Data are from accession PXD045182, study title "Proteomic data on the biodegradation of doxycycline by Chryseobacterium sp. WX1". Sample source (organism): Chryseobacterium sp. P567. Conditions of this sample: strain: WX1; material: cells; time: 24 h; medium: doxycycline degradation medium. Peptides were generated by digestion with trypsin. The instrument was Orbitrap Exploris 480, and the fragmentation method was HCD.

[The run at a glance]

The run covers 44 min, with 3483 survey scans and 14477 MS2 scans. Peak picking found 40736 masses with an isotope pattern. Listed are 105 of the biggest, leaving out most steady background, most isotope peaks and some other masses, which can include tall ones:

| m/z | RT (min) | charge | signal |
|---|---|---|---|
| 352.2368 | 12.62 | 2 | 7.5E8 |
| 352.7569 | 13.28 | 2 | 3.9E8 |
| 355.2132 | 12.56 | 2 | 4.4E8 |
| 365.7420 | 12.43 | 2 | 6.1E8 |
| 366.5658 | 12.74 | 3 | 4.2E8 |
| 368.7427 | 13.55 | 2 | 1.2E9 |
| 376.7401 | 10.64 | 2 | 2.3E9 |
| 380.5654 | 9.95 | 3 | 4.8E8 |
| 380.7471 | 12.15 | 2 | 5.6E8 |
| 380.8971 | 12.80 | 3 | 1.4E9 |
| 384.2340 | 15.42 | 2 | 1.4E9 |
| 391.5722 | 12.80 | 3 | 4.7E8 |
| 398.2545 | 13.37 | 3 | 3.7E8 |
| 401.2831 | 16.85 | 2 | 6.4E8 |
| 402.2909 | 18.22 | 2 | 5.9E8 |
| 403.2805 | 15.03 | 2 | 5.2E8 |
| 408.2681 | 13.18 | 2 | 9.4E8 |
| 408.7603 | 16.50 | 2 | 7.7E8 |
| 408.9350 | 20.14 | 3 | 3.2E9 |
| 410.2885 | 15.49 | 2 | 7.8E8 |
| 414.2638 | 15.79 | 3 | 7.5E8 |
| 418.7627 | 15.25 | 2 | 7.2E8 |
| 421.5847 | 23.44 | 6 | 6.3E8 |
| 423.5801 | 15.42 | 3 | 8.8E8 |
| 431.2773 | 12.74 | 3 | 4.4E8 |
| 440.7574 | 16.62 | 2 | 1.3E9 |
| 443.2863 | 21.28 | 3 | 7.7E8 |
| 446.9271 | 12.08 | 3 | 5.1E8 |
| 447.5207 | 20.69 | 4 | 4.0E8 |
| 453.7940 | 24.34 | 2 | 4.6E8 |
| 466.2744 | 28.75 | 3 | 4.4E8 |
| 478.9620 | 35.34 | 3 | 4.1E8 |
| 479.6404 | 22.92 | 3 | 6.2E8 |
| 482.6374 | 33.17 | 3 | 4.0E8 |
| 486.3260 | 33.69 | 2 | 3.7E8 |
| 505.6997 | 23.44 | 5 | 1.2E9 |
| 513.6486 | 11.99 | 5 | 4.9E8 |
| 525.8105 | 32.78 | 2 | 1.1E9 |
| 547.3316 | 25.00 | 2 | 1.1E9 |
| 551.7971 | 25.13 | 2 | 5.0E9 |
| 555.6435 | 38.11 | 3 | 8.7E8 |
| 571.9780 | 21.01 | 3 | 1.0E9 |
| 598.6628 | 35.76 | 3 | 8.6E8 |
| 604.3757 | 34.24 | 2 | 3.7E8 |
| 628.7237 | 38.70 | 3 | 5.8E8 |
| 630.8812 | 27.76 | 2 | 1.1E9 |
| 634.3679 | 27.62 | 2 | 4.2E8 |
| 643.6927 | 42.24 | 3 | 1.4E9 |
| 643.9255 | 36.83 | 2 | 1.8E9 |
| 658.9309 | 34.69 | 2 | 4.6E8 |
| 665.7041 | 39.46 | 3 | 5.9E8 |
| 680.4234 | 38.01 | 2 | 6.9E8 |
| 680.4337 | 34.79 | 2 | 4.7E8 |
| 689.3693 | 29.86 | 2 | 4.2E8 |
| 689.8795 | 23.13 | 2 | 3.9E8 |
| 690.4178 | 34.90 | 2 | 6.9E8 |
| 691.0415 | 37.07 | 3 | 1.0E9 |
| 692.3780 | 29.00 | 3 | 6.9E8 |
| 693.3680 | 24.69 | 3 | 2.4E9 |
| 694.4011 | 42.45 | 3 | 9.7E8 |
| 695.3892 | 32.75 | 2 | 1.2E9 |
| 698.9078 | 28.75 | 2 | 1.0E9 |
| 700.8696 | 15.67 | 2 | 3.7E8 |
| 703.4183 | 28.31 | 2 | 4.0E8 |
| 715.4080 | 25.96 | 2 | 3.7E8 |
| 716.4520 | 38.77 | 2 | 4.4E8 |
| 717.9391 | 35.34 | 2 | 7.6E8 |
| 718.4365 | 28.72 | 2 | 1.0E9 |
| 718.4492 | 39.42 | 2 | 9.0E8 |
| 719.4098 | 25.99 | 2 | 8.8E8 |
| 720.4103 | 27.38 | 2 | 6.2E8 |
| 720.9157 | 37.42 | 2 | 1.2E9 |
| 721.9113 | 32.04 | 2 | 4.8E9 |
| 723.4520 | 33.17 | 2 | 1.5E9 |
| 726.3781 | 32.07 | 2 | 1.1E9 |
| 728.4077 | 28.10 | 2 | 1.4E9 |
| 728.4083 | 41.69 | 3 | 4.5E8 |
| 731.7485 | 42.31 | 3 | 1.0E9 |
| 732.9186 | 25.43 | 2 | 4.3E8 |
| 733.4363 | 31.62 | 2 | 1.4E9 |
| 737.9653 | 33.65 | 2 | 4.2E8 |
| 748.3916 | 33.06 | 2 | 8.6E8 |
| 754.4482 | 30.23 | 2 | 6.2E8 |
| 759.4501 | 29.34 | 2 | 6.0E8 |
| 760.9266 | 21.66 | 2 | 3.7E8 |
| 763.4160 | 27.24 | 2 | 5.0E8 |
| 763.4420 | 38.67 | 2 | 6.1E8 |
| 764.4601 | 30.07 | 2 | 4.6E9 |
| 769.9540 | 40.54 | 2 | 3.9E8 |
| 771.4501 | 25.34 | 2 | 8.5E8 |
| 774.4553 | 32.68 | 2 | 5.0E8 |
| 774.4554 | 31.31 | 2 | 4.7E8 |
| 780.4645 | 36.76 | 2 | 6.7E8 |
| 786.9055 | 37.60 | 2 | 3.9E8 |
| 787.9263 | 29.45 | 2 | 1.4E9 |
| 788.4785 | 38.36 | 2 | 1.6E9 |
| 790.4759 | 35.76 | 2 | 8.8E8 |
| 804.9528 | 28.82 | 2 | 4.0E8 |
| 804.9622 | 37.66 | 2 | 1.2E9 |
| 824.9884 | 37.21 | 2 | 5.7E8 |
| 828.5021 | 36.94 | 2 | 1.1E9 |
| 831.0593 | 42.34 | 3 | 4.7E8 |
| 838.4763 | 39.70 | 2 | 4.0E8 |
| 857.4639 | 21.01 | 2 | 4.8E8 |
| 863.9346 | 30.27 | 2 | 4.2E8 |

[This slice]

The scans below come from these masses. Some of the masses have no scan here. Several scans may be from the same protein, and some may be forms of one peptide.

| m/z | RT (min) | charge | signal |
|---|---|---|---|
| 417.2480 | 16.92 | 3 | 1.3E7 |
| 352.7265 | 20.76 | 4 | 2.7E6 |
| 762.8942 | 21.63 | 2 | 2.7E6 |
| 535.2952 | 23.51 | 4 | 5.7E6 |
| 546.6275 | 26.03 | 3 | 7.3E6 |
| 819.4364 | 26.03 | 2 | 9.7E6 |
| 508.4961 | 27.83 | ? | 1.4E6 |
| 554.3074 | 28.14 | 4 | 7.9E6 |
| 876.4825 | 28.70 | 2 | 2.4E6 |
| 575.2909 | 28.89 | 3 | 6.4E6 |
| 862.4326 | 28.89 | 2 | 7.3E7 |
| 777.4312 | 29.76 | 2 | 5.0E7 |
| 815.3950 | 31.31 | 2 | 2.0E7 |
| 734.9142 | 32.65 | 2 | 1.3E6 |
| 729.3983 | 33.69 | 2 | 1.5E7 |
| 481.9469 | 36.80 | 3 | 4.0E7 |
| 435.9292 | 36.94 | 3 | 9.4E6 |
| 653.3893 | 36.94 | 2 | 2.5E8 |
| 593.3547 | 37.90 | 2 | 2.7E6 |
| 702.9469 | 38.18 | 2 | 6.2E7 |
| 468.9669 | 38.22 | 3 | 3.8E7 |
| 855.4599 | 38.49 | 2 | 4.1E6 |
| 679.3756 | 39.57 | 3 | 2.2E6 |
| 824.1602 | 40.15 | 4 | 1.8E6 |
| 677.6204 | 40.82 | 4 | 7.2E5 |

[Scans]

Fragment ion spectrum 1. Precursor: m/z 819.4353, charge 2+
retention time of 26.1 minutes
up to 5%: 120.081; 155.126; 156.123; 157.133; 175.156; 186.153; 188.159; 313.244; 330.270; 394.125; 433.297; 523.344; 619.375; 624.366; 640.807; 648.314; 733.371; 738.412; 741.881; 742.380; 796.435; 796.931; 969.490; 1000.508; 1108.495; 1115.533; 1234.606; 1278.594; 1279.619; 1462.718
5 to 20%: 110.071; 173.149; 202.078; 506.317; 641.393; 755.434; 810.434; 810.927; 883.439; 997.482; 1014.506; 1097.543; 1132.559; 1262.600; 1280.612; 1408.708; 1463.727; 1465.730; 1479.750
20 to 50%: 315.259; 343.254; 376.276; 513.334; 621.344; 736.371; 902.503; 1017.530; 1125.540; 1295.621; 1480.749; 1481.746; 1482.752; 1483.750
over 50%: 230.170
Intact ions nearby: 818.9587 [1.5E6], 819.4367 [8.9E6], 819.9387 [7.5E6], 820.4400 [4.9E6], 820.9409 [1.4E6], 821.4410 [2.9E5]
Best match: (+229.16)-IYDDFNQHK(+229.16)
Assignment confidence: firm
Competing matches: none in contention
From: PglZ domain-containing protein (EU348_04975, A0A411DJM0, Chryseobacterium indologenes)
Assignments:
110.07 → imm. H
120.08 → imm. F
230.17 → tag ion
315.26 → a1
343.25 → b1
376.28 → y1
394.13 → int. YDD
506.32 → b2
513.33 → y2
621.34 → b3
624.37 → y3-17
641.39 → y3
648.31 → y8^2
736.37 → b4
738.41 → y4-17
755.43 → y4
810.43 → precursor-18^2
810.93 → precursor-17^2
883.44 → b5
902.50 → y5
969.49 → a6
997.48 → b6
1000.51 → y6-17
1017.53 → y6
1097.54 → a7
1115.53 → y7-17
1125.54 → b7
1132.56 → y7
1234.61 → a8
1262.60 → b8
1278.59 → y8-17
1295.62 → y8

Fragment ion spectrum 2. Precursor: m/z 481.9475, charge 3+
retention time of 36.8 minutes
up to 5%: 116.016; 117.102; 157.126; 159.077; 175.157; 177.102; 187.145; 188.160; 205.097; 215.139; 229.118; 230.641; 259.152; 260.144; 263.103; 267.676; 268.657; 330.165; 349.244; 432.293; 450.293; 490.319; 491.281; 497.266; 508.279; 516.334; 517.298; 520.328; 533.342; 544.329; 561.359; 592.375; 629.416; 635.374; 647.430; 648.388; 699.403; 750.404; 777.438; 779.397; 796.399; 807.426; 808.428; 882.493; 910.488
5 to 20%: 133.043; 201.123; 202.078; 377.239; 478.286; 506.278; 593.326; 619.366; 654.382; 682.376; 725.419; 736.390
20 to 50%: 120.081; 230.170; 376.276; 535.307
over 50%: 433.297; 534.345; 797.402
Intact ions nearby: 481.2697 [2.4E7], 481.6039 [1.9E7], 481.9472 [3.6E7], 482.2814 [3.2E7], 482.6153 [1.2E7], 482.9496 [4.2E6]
Best match: (+229.16)-FTGFDITGK(+229.16)
Assignment confidence: firm
Competing matches: none in contention
From: Lysine--tRNA ligase (lysS, A0AAD0YZA9, Chryseobacterium indologenes)
Assignments:
120.08 → imm. F
159.08 → int. TG
177.10 → int. GF-28
187.15 → int. IT-28
201.12 → int. DI-28
205.10 → int. GF
215.14 → int. IT
229.12 → int. DI
230.17 → tag ion
263.10 → int. FD
267.68 → y3^2
330.17 → int. DIT
349.24 → a1
376.28 → y1
377.24 → b1
433.30 → y2
450.29 → a2
478.29 → b2
516.33 → y3-18
517.30 → b3-18
534.35 → y3
535.31 → b3
629.42 → y4-18
647.43 → y4
654.38 → a4
682.38 → b4
779.40 → b5-18
797.40 → b5
882.49 → a6
910.49 → b6

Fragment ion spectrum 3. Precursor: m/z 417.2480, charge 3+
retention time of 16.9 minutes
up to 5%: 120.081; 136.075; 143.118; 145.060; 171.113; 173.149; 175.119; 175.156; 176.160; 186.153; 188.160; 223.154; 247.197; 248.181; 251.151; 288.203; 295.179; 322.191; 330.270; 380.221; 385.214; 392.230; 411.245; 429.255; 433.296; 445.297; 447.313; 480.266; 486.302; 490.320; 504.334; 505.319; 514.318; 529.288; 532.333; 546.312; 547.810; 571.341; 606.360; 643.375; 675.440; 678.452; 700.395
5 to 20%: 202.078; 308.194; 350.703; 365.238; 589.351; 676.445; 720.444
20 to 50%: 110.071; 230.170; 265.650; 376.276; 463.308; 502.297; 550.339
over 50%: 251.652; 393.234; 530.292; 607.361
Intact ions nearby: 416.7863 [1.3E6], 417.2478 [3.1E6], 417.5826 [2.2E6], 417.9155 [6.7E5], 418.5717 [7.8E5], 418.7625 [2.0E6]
Best match: (+229.16)-YHLGSSK(+229.16)
Assignment confidence: firm
Competing matches: none in contention
From: oxoglutarate dehydrogenase (succinyl-transferring) (EU348_07545, A0A411DKZ5, Chryseobacterium indologenes)
Assignments:
110.07 → imm. H
136.08 → imm. Y
143.12 → int. LG-28
145.06 → int. GS
171.11 → int. LG
223.15 → y2-18^2
230.17 → tag ion
251.15 → int. HL
265.65 → b2^2
295.18 → y4-18^2
322.19 → b3^2
350.70 → b4^2
365.24 → a1
376.28 → y1
385.21 → b5-18^2
393.23 → b1
411.25 → precursor-18^3
429.26 → y6^2
445.30 → y2-18
463.31 → y2
502.30 → a2
530.29 → b2
532.33 → y3-18
550.34 → y3
589.35 → y4-18
607.36 → y4
643.38 → b3
700.40 → b4
720.44 → y5

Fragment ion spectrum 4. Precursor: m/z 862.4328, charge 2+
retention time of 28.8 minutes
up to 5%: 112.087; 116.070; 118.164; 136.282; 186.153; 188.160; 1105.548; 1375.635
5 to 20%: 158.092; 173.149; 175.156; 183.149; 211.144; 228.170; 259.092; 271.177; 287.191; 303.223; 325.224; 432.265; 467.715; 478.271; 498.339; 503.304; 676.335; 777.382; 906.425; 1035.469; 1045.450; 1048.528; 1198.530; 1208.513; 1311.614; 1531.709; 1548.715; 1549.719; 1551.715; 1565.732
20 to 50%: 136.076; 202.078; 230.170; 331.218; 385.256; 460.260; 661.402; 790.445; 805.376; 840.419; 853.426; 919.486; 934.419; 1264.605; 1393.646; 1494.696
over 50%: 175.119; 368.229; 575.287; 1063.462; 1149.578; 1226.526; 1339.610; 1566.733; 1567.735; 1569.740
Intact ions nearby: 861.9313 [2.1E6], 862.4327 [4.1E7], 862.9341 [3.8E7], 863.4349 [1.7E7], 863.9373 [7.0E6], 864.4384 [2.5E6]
Best match: (+229.16)-TEDTEEEYIPLR
Assignment confidence: firm
Competing matches: none in contention
From: oxoglutarate dehydrogenase (succinyl-transferring) (EU348_07545, A0A411DKZ5, Chryseobacterium indologenes)
Assignments:
112.09 → imm. R-17
136.08 → imm. Y
158.09 → y1-17
175.12 → y1
183.15 → int. IP-28
211.14 → int. IP
230.17 → tag ion
259.09 → int. EE
271.18 → y2-17
303.22 → a1
331.22 → b1
368.23 → y3-17
385.26 → y3
432.27 → a2
460.26 → b2
498.34 → y4
575.29 → b3
661.40 → y5
676.34 → b4
777.38 → a5
790.45 → y6
805.38 → b5
853.43 → precursor-18^2
906.43 → a6
919.49 → y7
934.42 → b6
1035.47 → a7
1045.45 → b7-18
1048.53 → y8
1063.46 → b7
1149.58 → y9
1198.53 → a8
1208.51 → b8-18
1226.53 → b8
1264.61 → y10
1311.61 → a9
1339.61 → b9
1375.64 → y11-18
1393.65 → y11

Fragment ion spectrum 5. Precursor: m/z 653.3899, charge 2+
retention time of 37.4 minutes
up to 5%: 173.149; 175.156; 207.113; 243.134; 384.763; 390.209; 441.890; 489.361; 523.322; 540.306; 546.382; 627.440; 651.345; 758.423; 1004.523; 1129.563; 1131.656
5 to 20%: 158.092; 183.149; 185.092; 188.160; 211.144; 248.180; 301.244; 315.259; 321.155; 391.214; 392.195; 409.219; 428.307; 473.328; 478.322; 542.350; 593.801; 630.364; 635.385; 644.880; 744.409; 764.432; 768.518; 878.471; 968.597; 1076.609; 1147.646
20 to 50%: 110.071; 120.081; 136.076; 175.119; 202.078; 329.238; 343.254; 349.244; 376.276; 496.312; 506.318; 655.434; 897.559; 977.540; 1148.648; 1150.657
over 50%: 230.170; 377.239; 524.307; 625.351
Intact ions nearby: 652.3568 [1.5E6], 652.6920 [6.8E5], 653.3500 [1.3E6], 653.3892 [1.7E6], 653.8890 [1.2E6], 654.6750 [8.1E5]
Best match: (+229.16)-VVNLIEAYR
Assignment confidence: firm
Competing matches: none in contention
From: oxoglutarate dehydrogenase (succinyl-transferring) (EU348_07545, A0A411DKZ5, Chryseobacterium indologenes)
Assignments:
136.08 → imm. Y
158.09 → y1-17
175.12 → y1
230.17 → tag ion
301.24 → a1
321.16 → y2-17
329.24 → b1
392.20 → y3-17
409.22 → y3
428.31 → b2
542.35 → b3
627.44 → a4
644.88 → precursor-17^2
651.35 → y5
655.43 → b4
764.43 → y6
768.52 → b5
878.47 → y7
897.56 → b6
968.60 → b7
977.54 → y8
1131.66 → b8

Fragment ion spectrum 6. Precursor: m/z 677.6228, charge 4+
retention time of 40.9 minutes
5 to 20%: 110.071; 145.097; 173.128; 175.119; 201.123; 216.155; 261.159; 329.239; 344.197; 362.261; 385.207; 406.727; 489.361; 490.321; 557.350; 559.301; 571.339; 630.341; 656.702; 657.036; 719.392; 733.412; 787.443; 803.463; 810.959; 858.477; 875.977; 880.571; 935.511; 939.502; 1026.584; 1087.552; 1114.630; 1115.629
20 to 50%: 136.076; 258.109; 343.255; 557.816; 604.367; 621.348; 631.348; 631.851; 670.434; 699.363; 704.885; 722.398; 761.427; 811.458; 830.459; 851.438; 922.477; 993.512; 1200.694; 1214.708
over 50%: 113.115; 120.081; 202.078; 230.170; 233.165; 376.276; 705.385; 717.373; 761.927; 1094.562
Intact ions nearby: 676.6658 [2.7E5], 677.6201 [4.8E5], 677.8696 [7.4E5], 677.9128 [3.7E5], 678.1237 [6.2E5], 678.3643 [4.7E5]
Best match: (+229.16)-TNNASIQEVLFFPQMRPEK(+229.16)
Assignment confidence: firm
Competing matches: none in contention
From: Lysine--tRNA ligase (lysS, A0AAD0YZA9, Chryseobacterium indologenes)
Assignments:
120.08 → imm. F
230.17 → tag ion
376.28 → y1
557.82 → y7^2
559.30 → b3
630.34 → b4
631.35 → y8^2
631.85 → y8^2 13C
699.36 → b5-18
704.89 → y9^2
717.37 → b5
761.43 → y10^2
761.93 → y10^2 13C
810.96 → y11^2
830.46 → b6
939.50 → y13^2
1087.55 → b8
1114.63 → y7
1115.63 → y7 13C

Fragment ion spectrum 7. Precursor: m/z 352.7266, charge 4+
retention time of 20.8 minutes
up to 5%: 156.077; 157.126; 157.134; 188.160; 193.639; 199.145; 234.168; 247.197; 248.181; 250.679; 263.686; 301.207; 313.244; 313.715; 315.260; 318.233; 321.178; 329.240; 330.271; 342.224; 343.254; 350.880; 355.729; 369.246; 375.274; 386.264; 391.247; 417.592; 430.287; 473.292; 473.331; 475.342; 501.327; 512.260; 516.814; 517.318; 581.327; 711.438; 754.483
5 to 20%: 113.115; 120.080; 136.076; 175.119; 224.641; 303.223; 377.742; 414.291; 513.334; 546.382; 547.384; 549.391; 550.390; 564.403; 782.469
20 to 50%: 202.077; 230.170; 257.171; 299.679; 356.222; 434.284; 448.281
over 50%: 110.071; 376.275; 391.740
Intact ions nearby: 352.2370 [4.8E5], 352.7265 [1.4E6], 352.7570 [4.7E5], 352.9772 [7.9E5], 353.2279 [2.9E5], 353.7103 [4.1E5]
Best match: (+229.16)-RPDLAIHK(+229.16)
Assignment confidence: firm
Competing matches: none in contention
From: NAD-dependent epimerase/dehydratase family protein (EU348_19700, A0A411DSD1, Chryseobacterium indologenes)
Assignments:
110.07 → imm. H
193.64 → b1^2
230.17 → tag ion
257.17 → y2^2
299.68 → b3^2
313.72 → y3^2
356.22 → b4^2
376.28 → y1
391.74 → b5^2
448.28 → b6^2
513.33 → y2
516.81 → b7^2
581.33 → b3-17
711.44 → b4
782.47 → b5

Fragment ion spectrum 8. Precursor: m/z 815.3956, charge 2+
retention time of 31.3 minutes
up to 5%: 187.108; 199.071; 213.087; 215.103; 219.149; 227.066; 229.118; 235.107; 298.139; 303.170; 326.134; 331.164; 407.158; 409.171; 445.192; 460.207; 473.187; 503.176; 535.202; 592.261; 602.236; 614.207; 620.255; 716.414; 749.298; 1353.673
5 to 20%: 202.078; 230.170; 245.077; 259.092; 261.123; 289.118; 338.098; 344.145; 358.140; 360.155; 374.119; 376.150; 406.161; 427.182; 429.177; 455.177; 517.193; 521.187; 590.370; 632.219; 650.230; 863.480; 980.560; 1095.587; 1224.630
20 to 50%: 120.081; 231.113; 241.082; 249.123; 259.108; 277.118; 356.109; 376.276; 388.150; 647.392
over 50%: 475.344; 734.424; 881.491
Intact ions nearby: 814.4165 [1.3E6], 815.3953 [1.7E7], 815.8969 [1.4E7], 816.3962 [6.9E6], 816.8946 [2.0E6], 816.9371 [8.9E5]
Best match: EFEEDVFSGDVK(+229.16)
Assignment confidence: firm
Competing matches: none in contention
From: oxoglutarate dehydrogenase (succinyl-transferring) (EU348_07545, A0A411DKZ5, Chryseobacterium indologenes)
Assignments:
120.08 → imm. F
187.11 → int. DV-28
215.10 → int. DV
227.07 → int. ED-18
230.17 → tag ion
235.11 → int. FS
241.08 → int. EE-18
245.08 → int. ED
249.12 → a2
259.09 → int. EE
259.11 → b2-18
277.12 → b2
326.13 → int. EDV-18
344.15 → int. EDV
356.11 → int. EED-18
374.12 → int. EED
376.28 → y1
388.15 → b3-18
406.16 → b3
407.16 → int. FSGD
473.19 → int. EEDV
475.34 → y2
517.19 → b4-18
521.19 → int. FEED
535.20 → b4
590.37 → y3
632.22 → b5-18
647.39 → y4
650.23 → b5
716.41 → y5-18
734.42 → y5
749.30 → b6
863.48 → y6-18
881.49 → y6
980.56 → y7
1095.59 → y8
1224.63 → y9
1353.67 → y10

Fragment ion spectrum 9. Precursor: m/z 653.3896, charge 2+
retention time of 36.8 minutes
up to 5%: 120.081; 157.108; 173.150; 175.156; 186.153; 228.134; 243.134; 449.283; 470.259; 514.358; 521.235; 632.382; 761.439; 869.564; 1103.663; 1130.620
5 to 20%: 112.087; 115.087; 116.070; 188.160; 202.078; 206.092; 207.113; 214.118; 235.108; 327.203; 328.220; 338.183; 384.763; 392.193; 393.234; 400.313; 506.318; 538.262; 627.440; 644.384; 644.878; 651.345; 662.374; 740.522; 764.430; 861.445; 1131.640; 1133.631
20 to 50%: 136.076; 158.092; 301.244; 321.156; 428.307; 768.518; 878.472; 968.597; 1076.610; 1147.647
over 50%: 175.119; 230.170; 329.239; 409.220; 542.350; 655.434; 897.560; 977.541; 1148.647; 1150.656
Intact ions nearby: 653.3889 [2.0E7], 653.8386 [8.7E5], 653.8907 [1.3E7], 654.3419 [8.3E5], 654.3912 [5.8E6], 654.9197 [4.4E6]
Same precursor as scan 5. Recurring here: scan 5's b6, b7, y1, y3, y5, y6, y7 and y8.
Best match: (+229.16)-VVNLIEAYR
Assignment confidence: firm
Competing matches: none in contention
From: oxoglutarate dehydrogenase (succinyl-transferring) (EU348_07545, A0A411DKZ5, Chryseobacterium indologenes)
Assignments:
112.09 → imm. R-17
136.08 → imm. Y
157.11 → y1-18
158.09 → y1-17
175.12 → y1
207.11 → int. AY-28
214.12 → int. VN
228.13 → int. NL
230.17 → tag ion
235.11 → int. AY
243.13 → int. IE
301.24 → a1
321.16 → y2-17
327.20 → int. VNL
329.24 → b1
338.18 → y2
392.19 → y3-17
400.31 → a2
409.22 → y3
428.31 → b2
470.26 → int. NLIE
514.36 → a3
521.24 → y4-17
538.26 → y4
542.35 → b3
627.44 → a4
644.38 → precursor-18^2
644.88 → precursor-17^2
651.35 → y5
655.43 → b4
740.52 → a5
764.43 → y6
768.52 → b5
861.45 → y7-17
869.56 → a6
878.47 → y7
897.56 → b6
968.60 → b7
977.54 → y8

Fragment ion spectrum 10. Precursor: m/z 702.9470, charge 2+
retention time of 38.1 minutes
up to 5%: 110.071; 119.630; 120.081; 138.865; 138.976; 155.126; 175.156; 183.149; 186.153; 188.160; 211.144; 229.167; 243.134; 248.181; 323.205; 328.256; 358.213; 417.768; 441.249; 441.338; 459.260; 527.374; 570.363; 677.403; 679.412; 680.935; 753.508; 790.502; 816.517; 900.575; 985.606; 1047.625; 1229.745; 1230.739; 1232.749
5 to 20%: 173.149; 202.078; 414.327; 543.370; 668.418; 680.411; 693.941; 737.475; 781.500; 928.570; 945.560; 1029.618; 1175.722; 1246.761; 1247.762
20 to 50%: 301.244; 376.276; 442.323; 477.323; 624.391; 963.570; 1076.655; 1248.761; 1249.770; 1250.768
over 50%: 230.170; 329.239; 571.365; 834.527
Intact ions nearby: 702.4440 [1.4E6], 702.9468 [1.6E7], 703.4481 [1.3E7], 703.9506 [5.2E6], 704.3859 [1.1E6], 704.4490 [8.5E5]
Best match: (+229.16)-VIEPLFTK(+229.16)
Assignment confidence: firm
Competing matches: none in contention
From: PglZ domain-containing protein (EU348_04975, A0A411DJM0, Chryseobacterium indologenes)
Assignments:
120.08 → imm. F
183.15 → int. PL-28
211.14 → int. PL
230.17 → tag ion
243.13 → int. IE
301.24 → a1
329.24 → b1
358.21 → int. PLF
376.28 → y1
414.33 → a2
417.77 → y5^2
442.32 → b2
459.26 → int. PLFT
477.32 → y2
543.37 → a3
571.37 → b3
624.39 → y3
668.42 → b4
693.94 → precursor-18^2
737.48 → y4
753.51 → a5
781.50 → b5
816.52 → y5-18
834.53 → y5
900.58 → a6
928.57 → b6
945.56 → y6-18
963.57 → y6
1029.62 → b7
1076.66 → y7

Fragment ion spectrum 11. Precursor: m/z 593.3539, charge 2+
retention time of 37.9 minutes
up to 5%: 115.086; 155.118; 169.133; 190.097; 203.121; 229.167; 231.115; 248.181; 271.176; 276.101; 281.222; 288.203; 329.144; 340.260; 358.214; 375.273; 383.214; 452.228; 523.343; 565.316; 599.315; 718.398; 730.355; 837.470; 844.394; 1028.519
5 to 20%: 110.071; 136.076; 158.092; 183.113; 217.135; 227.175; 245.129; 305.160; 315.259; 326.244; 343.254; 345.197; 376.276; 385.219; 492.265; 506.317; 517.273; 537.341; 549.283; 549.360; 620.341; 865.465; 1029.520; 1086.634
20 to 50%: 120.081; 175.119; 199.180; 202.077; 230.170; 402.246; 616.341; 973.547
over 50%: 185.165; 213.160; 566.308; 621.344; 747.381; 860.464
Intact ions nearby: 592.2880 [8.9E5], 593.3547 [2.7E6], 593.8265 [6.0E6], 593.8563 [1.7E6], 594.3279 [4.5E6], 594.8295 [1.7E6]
Best match: VLLLMVDNLR
Assignment confidence: firm
Competing matches: none in contention
From: PglZ domain-containing protein (EU348_04975, A0A411DJM0, Chryseobacterium indologenes)
Assignments:
158.09 → y1-17
175.12 → y1
185.17 → a2
199.18 → int. LL-28
203.12 → int. MV-28
213.16 → b2
227.18 → int. LL
231.12 → int. MV
271.18 → y2-17
288.20 → y2
326.24 → b3
329.14 → int. VDN
340.26 → int. LLL
358.21 → int. LLM
385.22 → y3-17
402.25 → y3
517.27 → y4
599.32 → y5-17
616.34 → y5
730.36 → y6-17
747.38 → y6
860.46 → y7
973.55 → y8
1086.63 → y9

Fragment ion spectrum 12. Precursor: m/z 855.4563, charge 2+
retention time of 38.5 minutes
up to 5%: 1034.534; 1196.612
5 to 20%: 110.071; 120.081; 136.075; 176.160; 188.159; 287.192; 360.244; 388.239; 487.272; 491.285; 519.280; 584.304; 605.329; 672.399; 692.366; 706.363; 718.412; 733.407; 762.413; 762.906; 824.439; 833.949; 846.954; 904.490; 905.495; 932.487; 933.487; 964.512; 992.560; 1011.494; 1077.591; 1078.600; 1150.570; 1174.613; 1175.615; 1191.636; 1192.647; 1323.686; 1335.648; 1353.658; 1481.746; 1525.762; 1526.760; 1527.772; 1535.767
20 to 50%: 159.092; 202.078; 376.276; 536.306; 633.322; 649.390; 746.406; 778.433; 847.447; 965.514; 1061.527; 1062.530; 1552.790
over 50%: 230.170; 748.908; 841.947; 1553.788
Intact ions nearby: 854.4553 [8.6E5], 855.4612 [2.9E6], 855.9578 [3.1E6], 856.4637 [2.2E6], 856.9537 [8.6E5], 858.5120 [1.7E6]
Best match: (+229.16)-GTMNLWELC(+57.02)K(+229.16)
Assignment confidence: firm
Competing matches: none in contention
From: a variant or close relative of NAD-dependent epimerase/dehydratase family protein (EU348_19700, A0A411DSD1, Chryseobacterium indologenes)
Assignments:
159.09 → imm. W
230.17 → tag ion
287.19 → b1
360.24 → a2
376.28 → y1
388.24 → b2
491.29 → a3
519.28 → b3
536.31 → y2
605.33 → a4
633.32 → b4
649.39 → y3
718.41 → a5
746.41 → b5
778.43 → y4
846.95 → precursor-17^2
904.49 → a6
905.50 → a6 13C
932.49 → b6
933.49 → b6 13C
964.51 → y5
1061.53 → b7
1062.53 → b7 13C
1077.59 → y6
1078.60 → y6 13C
1174.61 → b8
1175.62 → b8 13C
1191.64 → y7

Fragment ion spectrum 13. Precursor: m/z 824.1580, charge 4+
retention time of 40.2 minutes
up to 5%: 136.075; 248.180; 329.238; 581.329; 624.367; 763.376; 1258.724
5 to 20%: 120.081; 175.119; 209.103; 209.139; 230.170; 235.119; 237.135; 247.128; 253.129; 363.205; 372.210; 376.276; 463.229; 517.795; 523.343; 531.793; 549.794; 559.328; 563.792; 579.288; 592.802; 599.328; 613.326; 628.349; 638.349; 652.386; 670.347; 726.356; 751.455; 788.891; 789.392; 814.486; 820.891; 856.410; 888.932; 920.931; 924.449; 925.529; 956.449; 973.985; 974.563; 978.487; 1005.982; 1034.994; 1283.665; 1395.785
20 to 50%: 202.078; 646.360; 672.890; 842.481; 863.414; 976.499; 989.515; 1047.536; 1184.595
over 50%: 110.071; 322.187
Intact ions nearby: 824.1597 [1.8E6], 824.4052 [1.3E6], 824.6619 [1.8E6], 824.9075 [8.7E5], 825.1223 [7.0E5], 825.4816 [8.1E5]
Best match: (+229.16)-VTESPVM(+15.99)HVNADDAEAVVHAIHFAADFR
Assignment confidence: firm
Competing matches: none in contention
From: oxoglutarate dehydrogenase (succinyl-transferring) (EU348_07545, A0A411DKZ5, Chryseobacterium indologenes)
Assignments:
110.07 → imm. H
120.08 → imm. F
175.12 → y1
209.10 → int. HA
209.14 → int. HV-28
230.17 → tag ion
237.14 → int. HV
322.19 → y2
329.24 → b1
559.33 → b3
563.79 → b8^2
579.29 → y5
592.80 → y10^2
613.33 → b9^2
628.35 → b4-18
646.36 → b4
670.35 → b10^2
726.36 → y6
763.38 → b12^2
814.49 → a6
820.89 → b13^2
842.48 → b6
856.41 → b14^2
863.41 → y7
920.93 → b15^2
956.45 → b16^2
976.50 → y8
989.52 → b7
1005.98 → b17^2
1034.99 → y19^2
1047.54 → y9
1184.60 → y10
1283.67 → y11

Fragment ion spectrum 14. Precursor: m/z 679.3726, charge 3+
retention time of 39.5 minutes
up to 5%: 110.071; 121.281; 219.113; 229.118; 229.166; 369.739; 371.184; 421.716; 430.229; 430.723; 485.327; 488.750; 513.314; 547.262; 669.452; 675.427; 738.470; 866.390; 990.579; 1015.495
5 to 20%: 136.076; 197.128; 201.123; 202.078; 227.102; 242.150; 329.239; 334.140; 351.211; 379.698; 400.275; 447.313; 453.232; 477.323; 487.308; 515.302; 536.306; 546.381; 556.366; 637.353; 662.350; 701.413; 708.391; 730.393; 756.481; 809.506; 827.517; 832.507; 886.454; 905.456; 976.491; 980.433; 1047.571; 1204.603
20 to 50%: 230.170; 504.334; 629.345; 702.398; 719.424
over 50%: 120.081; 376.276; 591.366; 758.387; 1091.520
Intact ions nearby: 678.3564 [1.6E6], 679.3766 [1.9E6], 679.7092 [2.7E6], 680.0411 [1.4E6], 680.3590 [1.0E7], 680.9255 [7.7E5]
Best match: (+229.16)-VADNEFADLLQSQK(+229.16)
Assignment confidence: firm
Competing matches: none in contention
From: PglZ domain-containing protein (EU348_04975, A0A411DJM0, Chryseobacterium indologenes)
Assignments:
120.08 → imm. F
201.12 → int. DL-28
219.11 → int. FA
229.12 → int. DL
230.17 → tag ion
242.15 → int. LQ
329.24 → b1
334.14 → int. FAD
351.21 → y4-18^2
376.28 → y1
400.28 → b2
487.31 → a3
504.33 → y2
515.30 → b3
591.37 → y3
629.35 → b4
701.41 → y4-18
702.40 → y4-17
719.42 → y4
730.39 → a5
758.39 → b5
832.51 → y5
905.46 → b6
976.49 → b7
1091.52 → b8
1204.60 → b9
Another precursor seems to contribute: (+229.16)-FC(+57.02)EAENIVAVEVAK(+229.16), 3+, precursor 679.71. Ions: y2 447.31, y3 546.38, y4 675.43, b5 866.39, b6 980.43

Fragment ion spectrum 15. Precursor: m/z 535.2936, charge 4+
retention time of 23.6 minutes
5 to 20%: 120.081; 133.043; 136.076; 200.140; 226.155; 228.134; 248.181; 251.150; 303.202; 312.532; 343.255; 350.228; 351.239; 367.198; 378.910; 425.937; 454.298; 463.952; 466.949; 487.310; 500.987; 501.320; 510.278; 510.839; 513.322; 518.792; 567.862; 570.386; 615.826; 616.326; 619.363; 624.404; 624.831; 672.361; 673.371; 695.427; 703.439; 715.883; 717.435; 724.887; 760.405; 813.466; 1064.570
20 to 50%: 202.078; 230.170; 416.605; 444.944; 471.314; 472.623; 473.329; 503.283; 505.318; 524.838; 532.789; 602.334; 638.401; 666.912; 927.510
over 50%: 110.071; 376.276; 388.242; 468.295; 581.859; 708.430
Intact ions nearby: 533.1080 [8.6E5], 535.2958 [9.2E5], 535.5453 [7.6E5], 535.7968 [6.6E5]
Best match: (+229.16)-LQVNENHPSLSANEK(+229.16)
Assignment confidence: firm
Competing matches: none in contention
From: oxoglutarate dehydrogenase (succinyl-transferring) (EU348_07545, A0A411DKZ5, Chryseobacterium indologenes)
Assignments:
110.07 → imm. H
230.17 → tag ion
343.26 → b1
376.28 → y1
471.31 → b2
487.31 → y2-18
505.32 → y2
532.79 → b7^2
570.39 → b3
602.33 → y3-17
615.83 → b9-18^2
616.33 → b9-18^2 13C
619.36 → y3
624.83 → b9^2
672.36 → b10-18^2
673.37 → y4-17
715.88 → b11-18^2
724.89 → b11^2
760.41 → b12^2
813.47 → b5
927.51 → b6
1064.57 → b7

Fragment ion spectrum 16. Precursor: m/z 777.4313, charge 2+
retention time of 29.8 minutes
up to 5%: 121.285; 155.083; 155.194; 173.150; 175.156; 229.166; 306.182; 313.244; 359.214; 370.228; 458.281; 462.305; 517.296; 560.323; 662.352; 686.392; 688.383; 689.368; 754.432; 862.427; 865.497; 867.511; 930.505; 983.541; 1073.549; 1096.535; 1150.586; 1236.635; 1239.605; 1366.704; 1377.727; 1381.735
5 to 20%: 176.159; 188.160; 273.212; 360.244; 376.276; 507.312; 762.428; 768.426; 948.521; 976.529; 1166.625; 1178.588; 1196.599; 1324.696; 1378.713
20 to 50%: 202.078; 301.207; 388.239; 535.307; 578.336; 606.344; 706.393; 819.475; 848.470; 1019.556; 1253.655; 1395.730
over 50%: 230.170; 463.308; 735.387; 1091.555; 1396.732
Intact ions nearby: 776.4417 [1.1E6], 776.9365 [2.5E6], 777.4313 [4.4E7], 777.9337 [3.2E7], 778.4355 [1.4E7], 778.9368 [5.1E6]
Best match: (+229.16)-ASFAELQDSK(+229.16)
Assignment confidence: firm
Competing matches: none in contention
From: Lysine--tRNA ligase (lysS, A0AAD0YZA9, Chryseobacterium indologenes)
Assignments:
230.17 → tag ion
273.21 → a1
301.21 → b1
360.24 → a2
370.23 → b2-18
376.28 → y1
388.24 → b2
463.31 → y2
507.31 → a3
517.30 → b3-18
535.31 → b3
560.32 → y3-18
578.34 → y3
606.34 → b4
688.38 → y4-18
689.37 → y4-17
706.39 → y4
735.39 → b5
768.43 → precursor-18^2
819.48 → y5
848.47 → b6
930.51 → y6-18
948.52 → y6
976.53 → b7
1019.56 → y7
1073.55 → b8-18
1091.56 → b8
1150.59 → a9
1166.63 → y8
1178.59 → b9
1236.64 → y9-17
1253.66 → y9

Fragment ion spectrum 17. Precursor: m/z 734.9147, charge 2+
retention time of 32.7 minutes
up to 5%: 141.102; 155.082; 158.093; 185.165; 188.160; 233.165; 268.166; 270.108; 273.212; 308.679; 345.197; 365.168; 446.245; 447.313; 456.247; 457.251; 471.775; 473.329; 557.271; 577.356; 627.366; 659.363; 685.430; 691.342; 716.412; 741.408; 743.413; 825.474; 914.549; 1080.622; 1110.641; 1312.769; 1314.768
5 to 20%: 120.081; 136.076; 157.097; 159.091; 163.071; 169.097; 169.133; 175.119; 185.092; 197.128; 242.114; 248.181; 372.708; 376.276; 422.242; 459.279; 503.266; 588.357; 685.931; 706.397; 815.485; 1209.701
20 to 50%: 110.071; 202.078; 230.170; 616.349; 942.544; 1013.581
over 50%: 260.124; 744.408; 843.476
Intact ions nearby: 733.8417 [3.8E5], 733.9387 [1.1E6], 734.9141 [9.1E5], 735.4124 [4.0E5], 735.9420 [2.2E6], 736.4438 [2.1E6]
Best match: (+229.16)-DTGIQVVAPVPSG
Assignment confidence: firm
Competing matches: none in contention
From: oxoglutarate dehydrogenase (succinyl-transferring) (EU348_07545, A0A411DKZ5, Chryseobacterium indologenes)
Assignments:
141.10 → int. AP-28
157.10 → int. PS-28
163.07 → y2
169.10 → int. AP
169.13 → int. PV-28
185.09 → int. PS
197.13 → int. PV
230.17 → tag ion
242.11 → y3-18
260.12 → y3
268.17 → int. VAP
345.20 → b1
446.25 → b2
456.25 → y5
503.27 → b3
588.36 → a4
616.35 → b4
716.41 → a5
744.41 → b5
815.49 → a6
825.47 → b6-18
843.48 → b6
914.55 → a7
942.54 → b7
1013.58 → b8
1110.64 → b9
1209.70 → b10

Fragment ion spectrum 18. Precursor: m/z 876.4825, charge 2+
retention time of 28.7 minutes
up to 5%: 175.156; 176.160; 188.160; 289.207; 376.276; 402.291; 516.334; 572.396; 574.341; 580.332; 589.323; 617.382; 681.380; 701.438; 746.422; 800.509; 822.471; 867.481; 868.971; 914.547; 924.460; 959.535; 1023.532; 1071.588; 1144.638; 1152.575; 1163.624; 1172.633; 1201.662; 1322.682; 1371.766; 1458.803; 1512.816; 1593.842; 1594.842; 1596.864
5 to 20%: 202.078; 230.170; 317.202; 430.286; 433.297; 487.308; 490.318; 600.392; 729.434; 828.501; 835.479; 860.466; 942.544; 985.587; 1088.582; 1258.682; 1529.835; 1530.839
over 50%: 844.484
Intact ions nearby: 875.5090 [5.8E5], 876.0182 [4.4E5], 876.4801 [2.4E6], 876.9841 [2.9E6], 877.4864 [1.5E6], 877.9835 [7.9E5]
Best match: (+229.16)-SIGIEVNETM(+15.99)GK(+229.16)
Assignment confidence: firm
Competing matches: none in contention
From: Lysine--tRNA ligase (lysS, A0AAD0YZA9, Chryseobacterium indologenes)
Assignments:
230.17 → tag ion
289.21 → a1
317.20 → b1
376.28 → y1
402.29 → a2
430.29 → b2
433.30 → y2
487.31 → b3
516.33 → y3-64
572.40 → a4
580.33 → y3
600.39 → b4
617.38 → y4-64
681.38 → y4
701.44 → a5
729.43 → b5
746.42 → y5-64
800.51 → a6
828.50 → b6
844.48 → precursor-64^2
860.47 → y6-64
867.48 → precursor-18^2
914.55 → a7
924.46 → y6
942.54 → b7
959.54 → y7-64
1023.53 → y7
1071.59 → b8
1088.58 → y8-64
1144.64 → a9
1152.58 → y8
1172.63 → b9
1201.66 → y9-64
1258.68 → y10-64
1322.68 → y10
1371.77 → y11-64

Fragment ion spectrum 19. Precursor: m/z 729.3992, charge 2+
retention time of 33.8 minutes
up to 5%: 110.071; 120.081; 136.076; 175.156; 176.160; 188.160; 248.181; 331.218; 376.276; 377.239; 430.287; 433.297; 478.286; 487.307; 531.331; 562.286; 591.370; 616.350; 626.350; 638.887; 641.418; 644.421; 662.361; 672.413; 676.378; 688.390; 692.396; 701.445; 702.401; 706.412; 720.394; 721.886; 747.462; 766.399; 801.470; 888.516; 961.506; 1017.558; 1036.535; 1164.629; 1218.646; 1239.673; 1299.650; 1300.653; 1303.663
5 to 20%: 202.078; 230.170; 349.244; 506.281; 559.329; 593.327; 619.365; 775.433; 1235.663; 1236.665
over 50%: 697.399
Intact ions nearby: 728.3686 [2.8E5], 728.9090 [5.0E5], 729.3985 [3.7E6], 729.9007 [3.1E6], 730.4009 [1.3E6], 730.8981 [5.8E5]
Best match: (+229.16)-FELM(+15.99)VC(+57.02)GK(+229.16)
Assignment confidence: firm
Competing matches: none in contention
From: Lysine--tRNA ligase (lysS, A0AAD0YZA9, Chryseobacterium indologenes)
Assignments:
120.08 → imm. F
230.17 → tag ion
349.24 → a1
376.28 → y1
377.24 → b1
433.30 → y2
478.29 → a2
506.28 → b2
591.37 → a3
593.33 → y3
619.37 → b3
692.40 → y4
697.40 → precursor-64^2
702.40 → b4-64
720.39 → precursor-18^2
766.40 → b4
775.43 → y5-64
801.47 → b5-64
888.52 → y6-64
961.51 → b6-64
1017.56 → y7-64

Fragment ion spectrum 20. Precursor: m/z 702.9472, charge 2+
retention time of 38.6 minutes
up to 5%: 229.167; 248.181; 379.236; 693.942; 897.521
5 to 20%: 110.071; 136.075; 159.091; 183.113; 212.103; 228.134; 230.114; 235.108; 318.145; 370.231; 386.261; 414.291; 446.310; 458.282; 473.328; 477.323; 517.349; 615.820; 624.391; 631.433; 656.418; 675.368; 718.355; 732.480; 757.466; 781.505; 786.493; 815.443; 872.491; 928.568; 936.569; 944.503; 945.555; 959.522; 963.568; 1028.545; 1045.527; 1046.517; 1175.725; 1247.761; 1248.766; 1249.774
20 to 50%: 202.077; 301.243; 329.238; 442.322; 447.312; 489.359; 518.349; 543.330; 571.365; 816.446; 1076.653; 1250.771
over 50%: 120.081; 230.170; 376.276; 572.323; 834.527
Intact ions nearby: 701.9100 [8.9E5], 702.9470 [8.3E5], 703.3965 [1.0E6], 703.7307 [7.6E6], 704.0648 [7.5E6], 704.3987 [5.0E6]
Same precursor as scan 10. The peaks in common include scan 10's b5, b6, y1, y2, y3, y5, y6 and y7.
Best match: (+229.16)-VIEPLFTK(+229.16)
Assignment confidence: firm
Competing matches: none in contention
From: PglZ domain-containing protein (EU348_04975, A0A411DJM0, Chryseobacterium indologenes)
Assignments:
120.08 → imm. F
230.17 → tag ion
301.24 → a1
329.24 → b1
376.28 → y1
442.32 → b2
477.32 → y2
571.37 → b3
624.39 → y3
693.94 → precursor-18^2
781.51 → b5
834.53 → y5
928.57 → b6
945.56 → y6-18
963.57 → y6
1076.65 → y7

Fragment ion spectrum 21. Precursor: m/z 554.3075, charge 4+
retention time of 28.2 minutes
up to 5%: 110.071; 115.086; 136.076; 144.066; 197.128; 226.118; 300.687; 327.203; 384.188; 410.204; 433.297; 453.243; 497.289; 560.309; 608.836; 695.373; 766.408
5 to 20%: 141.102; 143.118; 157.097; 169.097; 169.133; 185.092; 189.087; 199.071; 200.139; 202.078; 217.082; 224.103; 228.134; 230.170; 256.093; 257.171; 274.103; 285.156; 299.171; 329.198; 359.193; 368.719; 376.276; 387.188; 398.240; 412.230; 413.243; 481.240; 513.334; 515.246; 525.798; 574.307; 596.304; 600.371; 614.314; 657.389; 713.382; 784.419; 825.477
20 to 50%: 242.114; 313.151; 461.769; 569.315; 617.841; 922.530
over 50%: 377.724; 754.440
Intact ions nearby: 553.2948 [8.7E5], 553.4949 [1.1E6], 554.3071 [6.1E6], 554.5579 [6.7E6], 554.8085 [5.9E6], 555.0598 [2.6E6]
Best match: DTGIQVVAPVPSGAPAPGSHK(+229.16)
Assignment confidence: firm
Competing matches: none in contention
From: oxoglutarate dehydrogenase (succinyl-transferring) (EU348_07545, A0A411DKZ5, Chryseobacterium indologenes)
Assignments:
110.07 → imm. H
141.10 → int. AP-28
157.10 → int. PS-28
169.10 → int. AP
169.13 → int. PV-28
185.09 → int. PS
189.09 → a2
197.13 → int. PV
199.07 → b2-18
200.14 → int. QV-28
217.08 → b2
224.10 → int. PSG-18
226.12 → int. GAP
228.13 → int. QV
230.17 → tag ion
242.11 → int. PSG
256.09 → b3-18
257.17 → y2^2
274.10 → b3
299.17 → int. GIQ
300.69 → y3^2
313.15 → int. PSGA
327.20 → int. QVV
329.20 → y4^2
359.19 → a4
368.72 → y5-18^2
376.28 → y1
377.72 → y5^2
387.19 → b4
398.24 → int. GIQV
410.20 → int. PSGAP
412.23 → y11^3
413.24 → y6^2
461.77 → y7^2
481.24 → int. PSGAPA
497.29 → y8^2
513.33 → y2
515.25 → b5
525.80 → y9^2
560.31 → y10-18^2
569.32 → y10^2
596.30 → b6-18
600.37 → y3
608.84 → y11-18^2
614.31 → b6
617.84 → y11^2
657.39 → y4
695.37 → b7-18
713.38 → b7
754.44 → y5
766.41 → b8-18
784.42 → b8
825.48 → y6
922.53 → y7

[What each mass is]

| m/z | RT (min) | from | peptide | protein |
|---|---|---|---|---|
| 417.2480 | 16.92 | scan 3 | (+229.16)-YHLGSSK(+229.16) | oxoglutarate dehydrogenase (succinyl-transferring) (A0A411DKZ5) |
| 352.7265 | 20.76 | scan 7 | (+229.16)-RPDLAIHK(+229.16) | NAD-dependent epimerase/dehydratase family protein (A0A411DSD1) |
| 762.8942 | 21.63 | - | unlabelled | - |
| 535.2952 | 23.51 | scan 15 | (+229.16)-LQVNENHPSLSANEK(+229.16) | oxoglutarate dehydrogenase (succinyl-transferring) (A0A411DKZ5) |
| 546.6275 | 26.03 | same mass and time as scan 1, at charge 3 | (+229.16)-IYDDFNQHK(+229.16) | PglZ domain-containing protein (A0A411DJM0) |
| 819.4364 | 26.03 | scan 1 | (+229.16)-IYDDFNQHK(+229.16) | PglZ domain-containing protein (A0A411DJM0) |
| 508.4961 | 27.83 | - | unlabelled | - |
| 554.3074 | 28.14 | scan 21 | DTGIQVVAPVPSGAPAPGSHK(+229.16) | oxoglutarate dehydrogenase (succinyl-transferring) (A0A411DKZ5) |
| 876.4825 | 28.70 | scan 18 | (+229.16)-SIGIEVNETM(+15.99)GK(+229.16) | lysS |
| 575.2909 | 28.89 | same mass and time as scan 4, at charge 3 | (+229.16)-TEDTEEEYIPLR | oxoglutarate dehydrogenase (succinyl-transferring) (A0A411DKZ5) |
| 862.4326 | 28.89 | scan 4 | (+229.16)-TEDTEEEYIPLR | oxoglutarate dehydrogenase (succinyl-transferring) (A0A411DKZ5) |
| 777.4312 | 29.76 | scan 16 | (+229.16)-ASFAELQDSK(+229.16) | lysS |
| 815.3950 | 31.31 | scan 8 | EFEEDVFSGDVK(+229.16) | oxoglutarate dehydrogenase (succinyl-transferring) (A0A411DKZ5) |
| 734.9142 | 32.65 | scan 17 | (+229.16)-DTGIQVVAPVPSG | oxoglutarate dehydrogenase (succinyl-transferring) (A0A411DKZ5) |
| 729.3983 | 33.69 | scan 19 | (+229.16)-FELM(+15.99)VC(+57.02)GK(+229.16) | lysS |
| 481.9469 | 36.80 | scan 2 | (+229.16)-FTGFDITGK(+229.16) | lysS |
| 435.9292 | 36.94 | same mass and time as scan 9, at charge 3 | (+229.16)-VVNLIEAYR | oxoglutarate dehydrogenase (succinyl-transferring) (A0A411DKZ5) |
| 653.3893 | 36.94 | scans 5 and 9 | (+229.16)-VVNLIEAYR | oxoglutarate dehydrogenase (succinyl-transferring) (A0A411DKZ5) |
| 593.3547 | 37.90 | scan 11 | VLLLMVDNLR | PglZ domain-containing protein (A0A411DJM0) |
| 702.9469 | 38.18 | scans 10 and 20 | (+229.16)-VIEPLFTK(+229.16) | PglZ domain-containing protein (A0A411DJM0) |
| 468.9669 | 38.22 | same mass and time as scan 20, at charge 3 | (+229.16)-VIEPLFTK(+229.16) | PglZ domain-containing protein (A0A411DJM0) |
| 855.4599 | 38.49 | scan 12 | (+229.16)-GTMNLWELC(+57.02)K(+229.16) | a variant or close relative of NAD-dependent epimerase/dehydratase family protein (A0A411DSD1) |
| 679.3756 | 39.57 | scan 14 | (+229.16)-VADNEFADLLQSQK(+229.16) | PglZ domain-containing protein (A0A411DJM0) |
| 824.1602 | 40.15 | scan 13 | (+229.16)-VTESPVM(+15.99)HVNADDAEAVVHAIHFAADFR | oxoglutarate dehydrogenase (succinyl-transferring) (A0A411DKZ5) |
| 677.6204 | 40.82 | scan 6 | (+229.16)-TNNASIQEVLFFPQMRPEK(+229.16) | lysS |

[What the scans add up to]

- Scans 1, 10, 11, 14 and 20: 4 peptides of PglZ domain-containing protein (EU348_04975, A0A411DJM0, Chryseobacterium indologenes). These scans cover residues 169-182, 227-236, 242-249 and 336-344 of its 514 residues.
- Scans 2, 6, 16, 18 and 19: 5 peptides of Lysine--tRNA ligase (lysS, A0AAD0YZA9, Chryseobacterium indologenes). These scans cover residues 64-73, 330-338, 349-360, 406-413 and 479-497 of its 565 residues.
- Scans 3, 4, 5, 8, 9, 13, 15, 17 and 21: 8 peptides of oxoglutarate dehydrogenase (succinyl-transferring) (EU348_07545, A0A411DKZ5, Chryseobacterium indologenes). These scans cover residues 89-97, 184-198, 284-302, 412-439, 635-646 and 891-911 of its 938 residues.
- Scans 7 and 12: 2 peptides of NAD-dependent epimerase/dehydratase family protein (EU348_19700, A0A411DSD1, Chryseobacterium indologenes) or of its close relatives.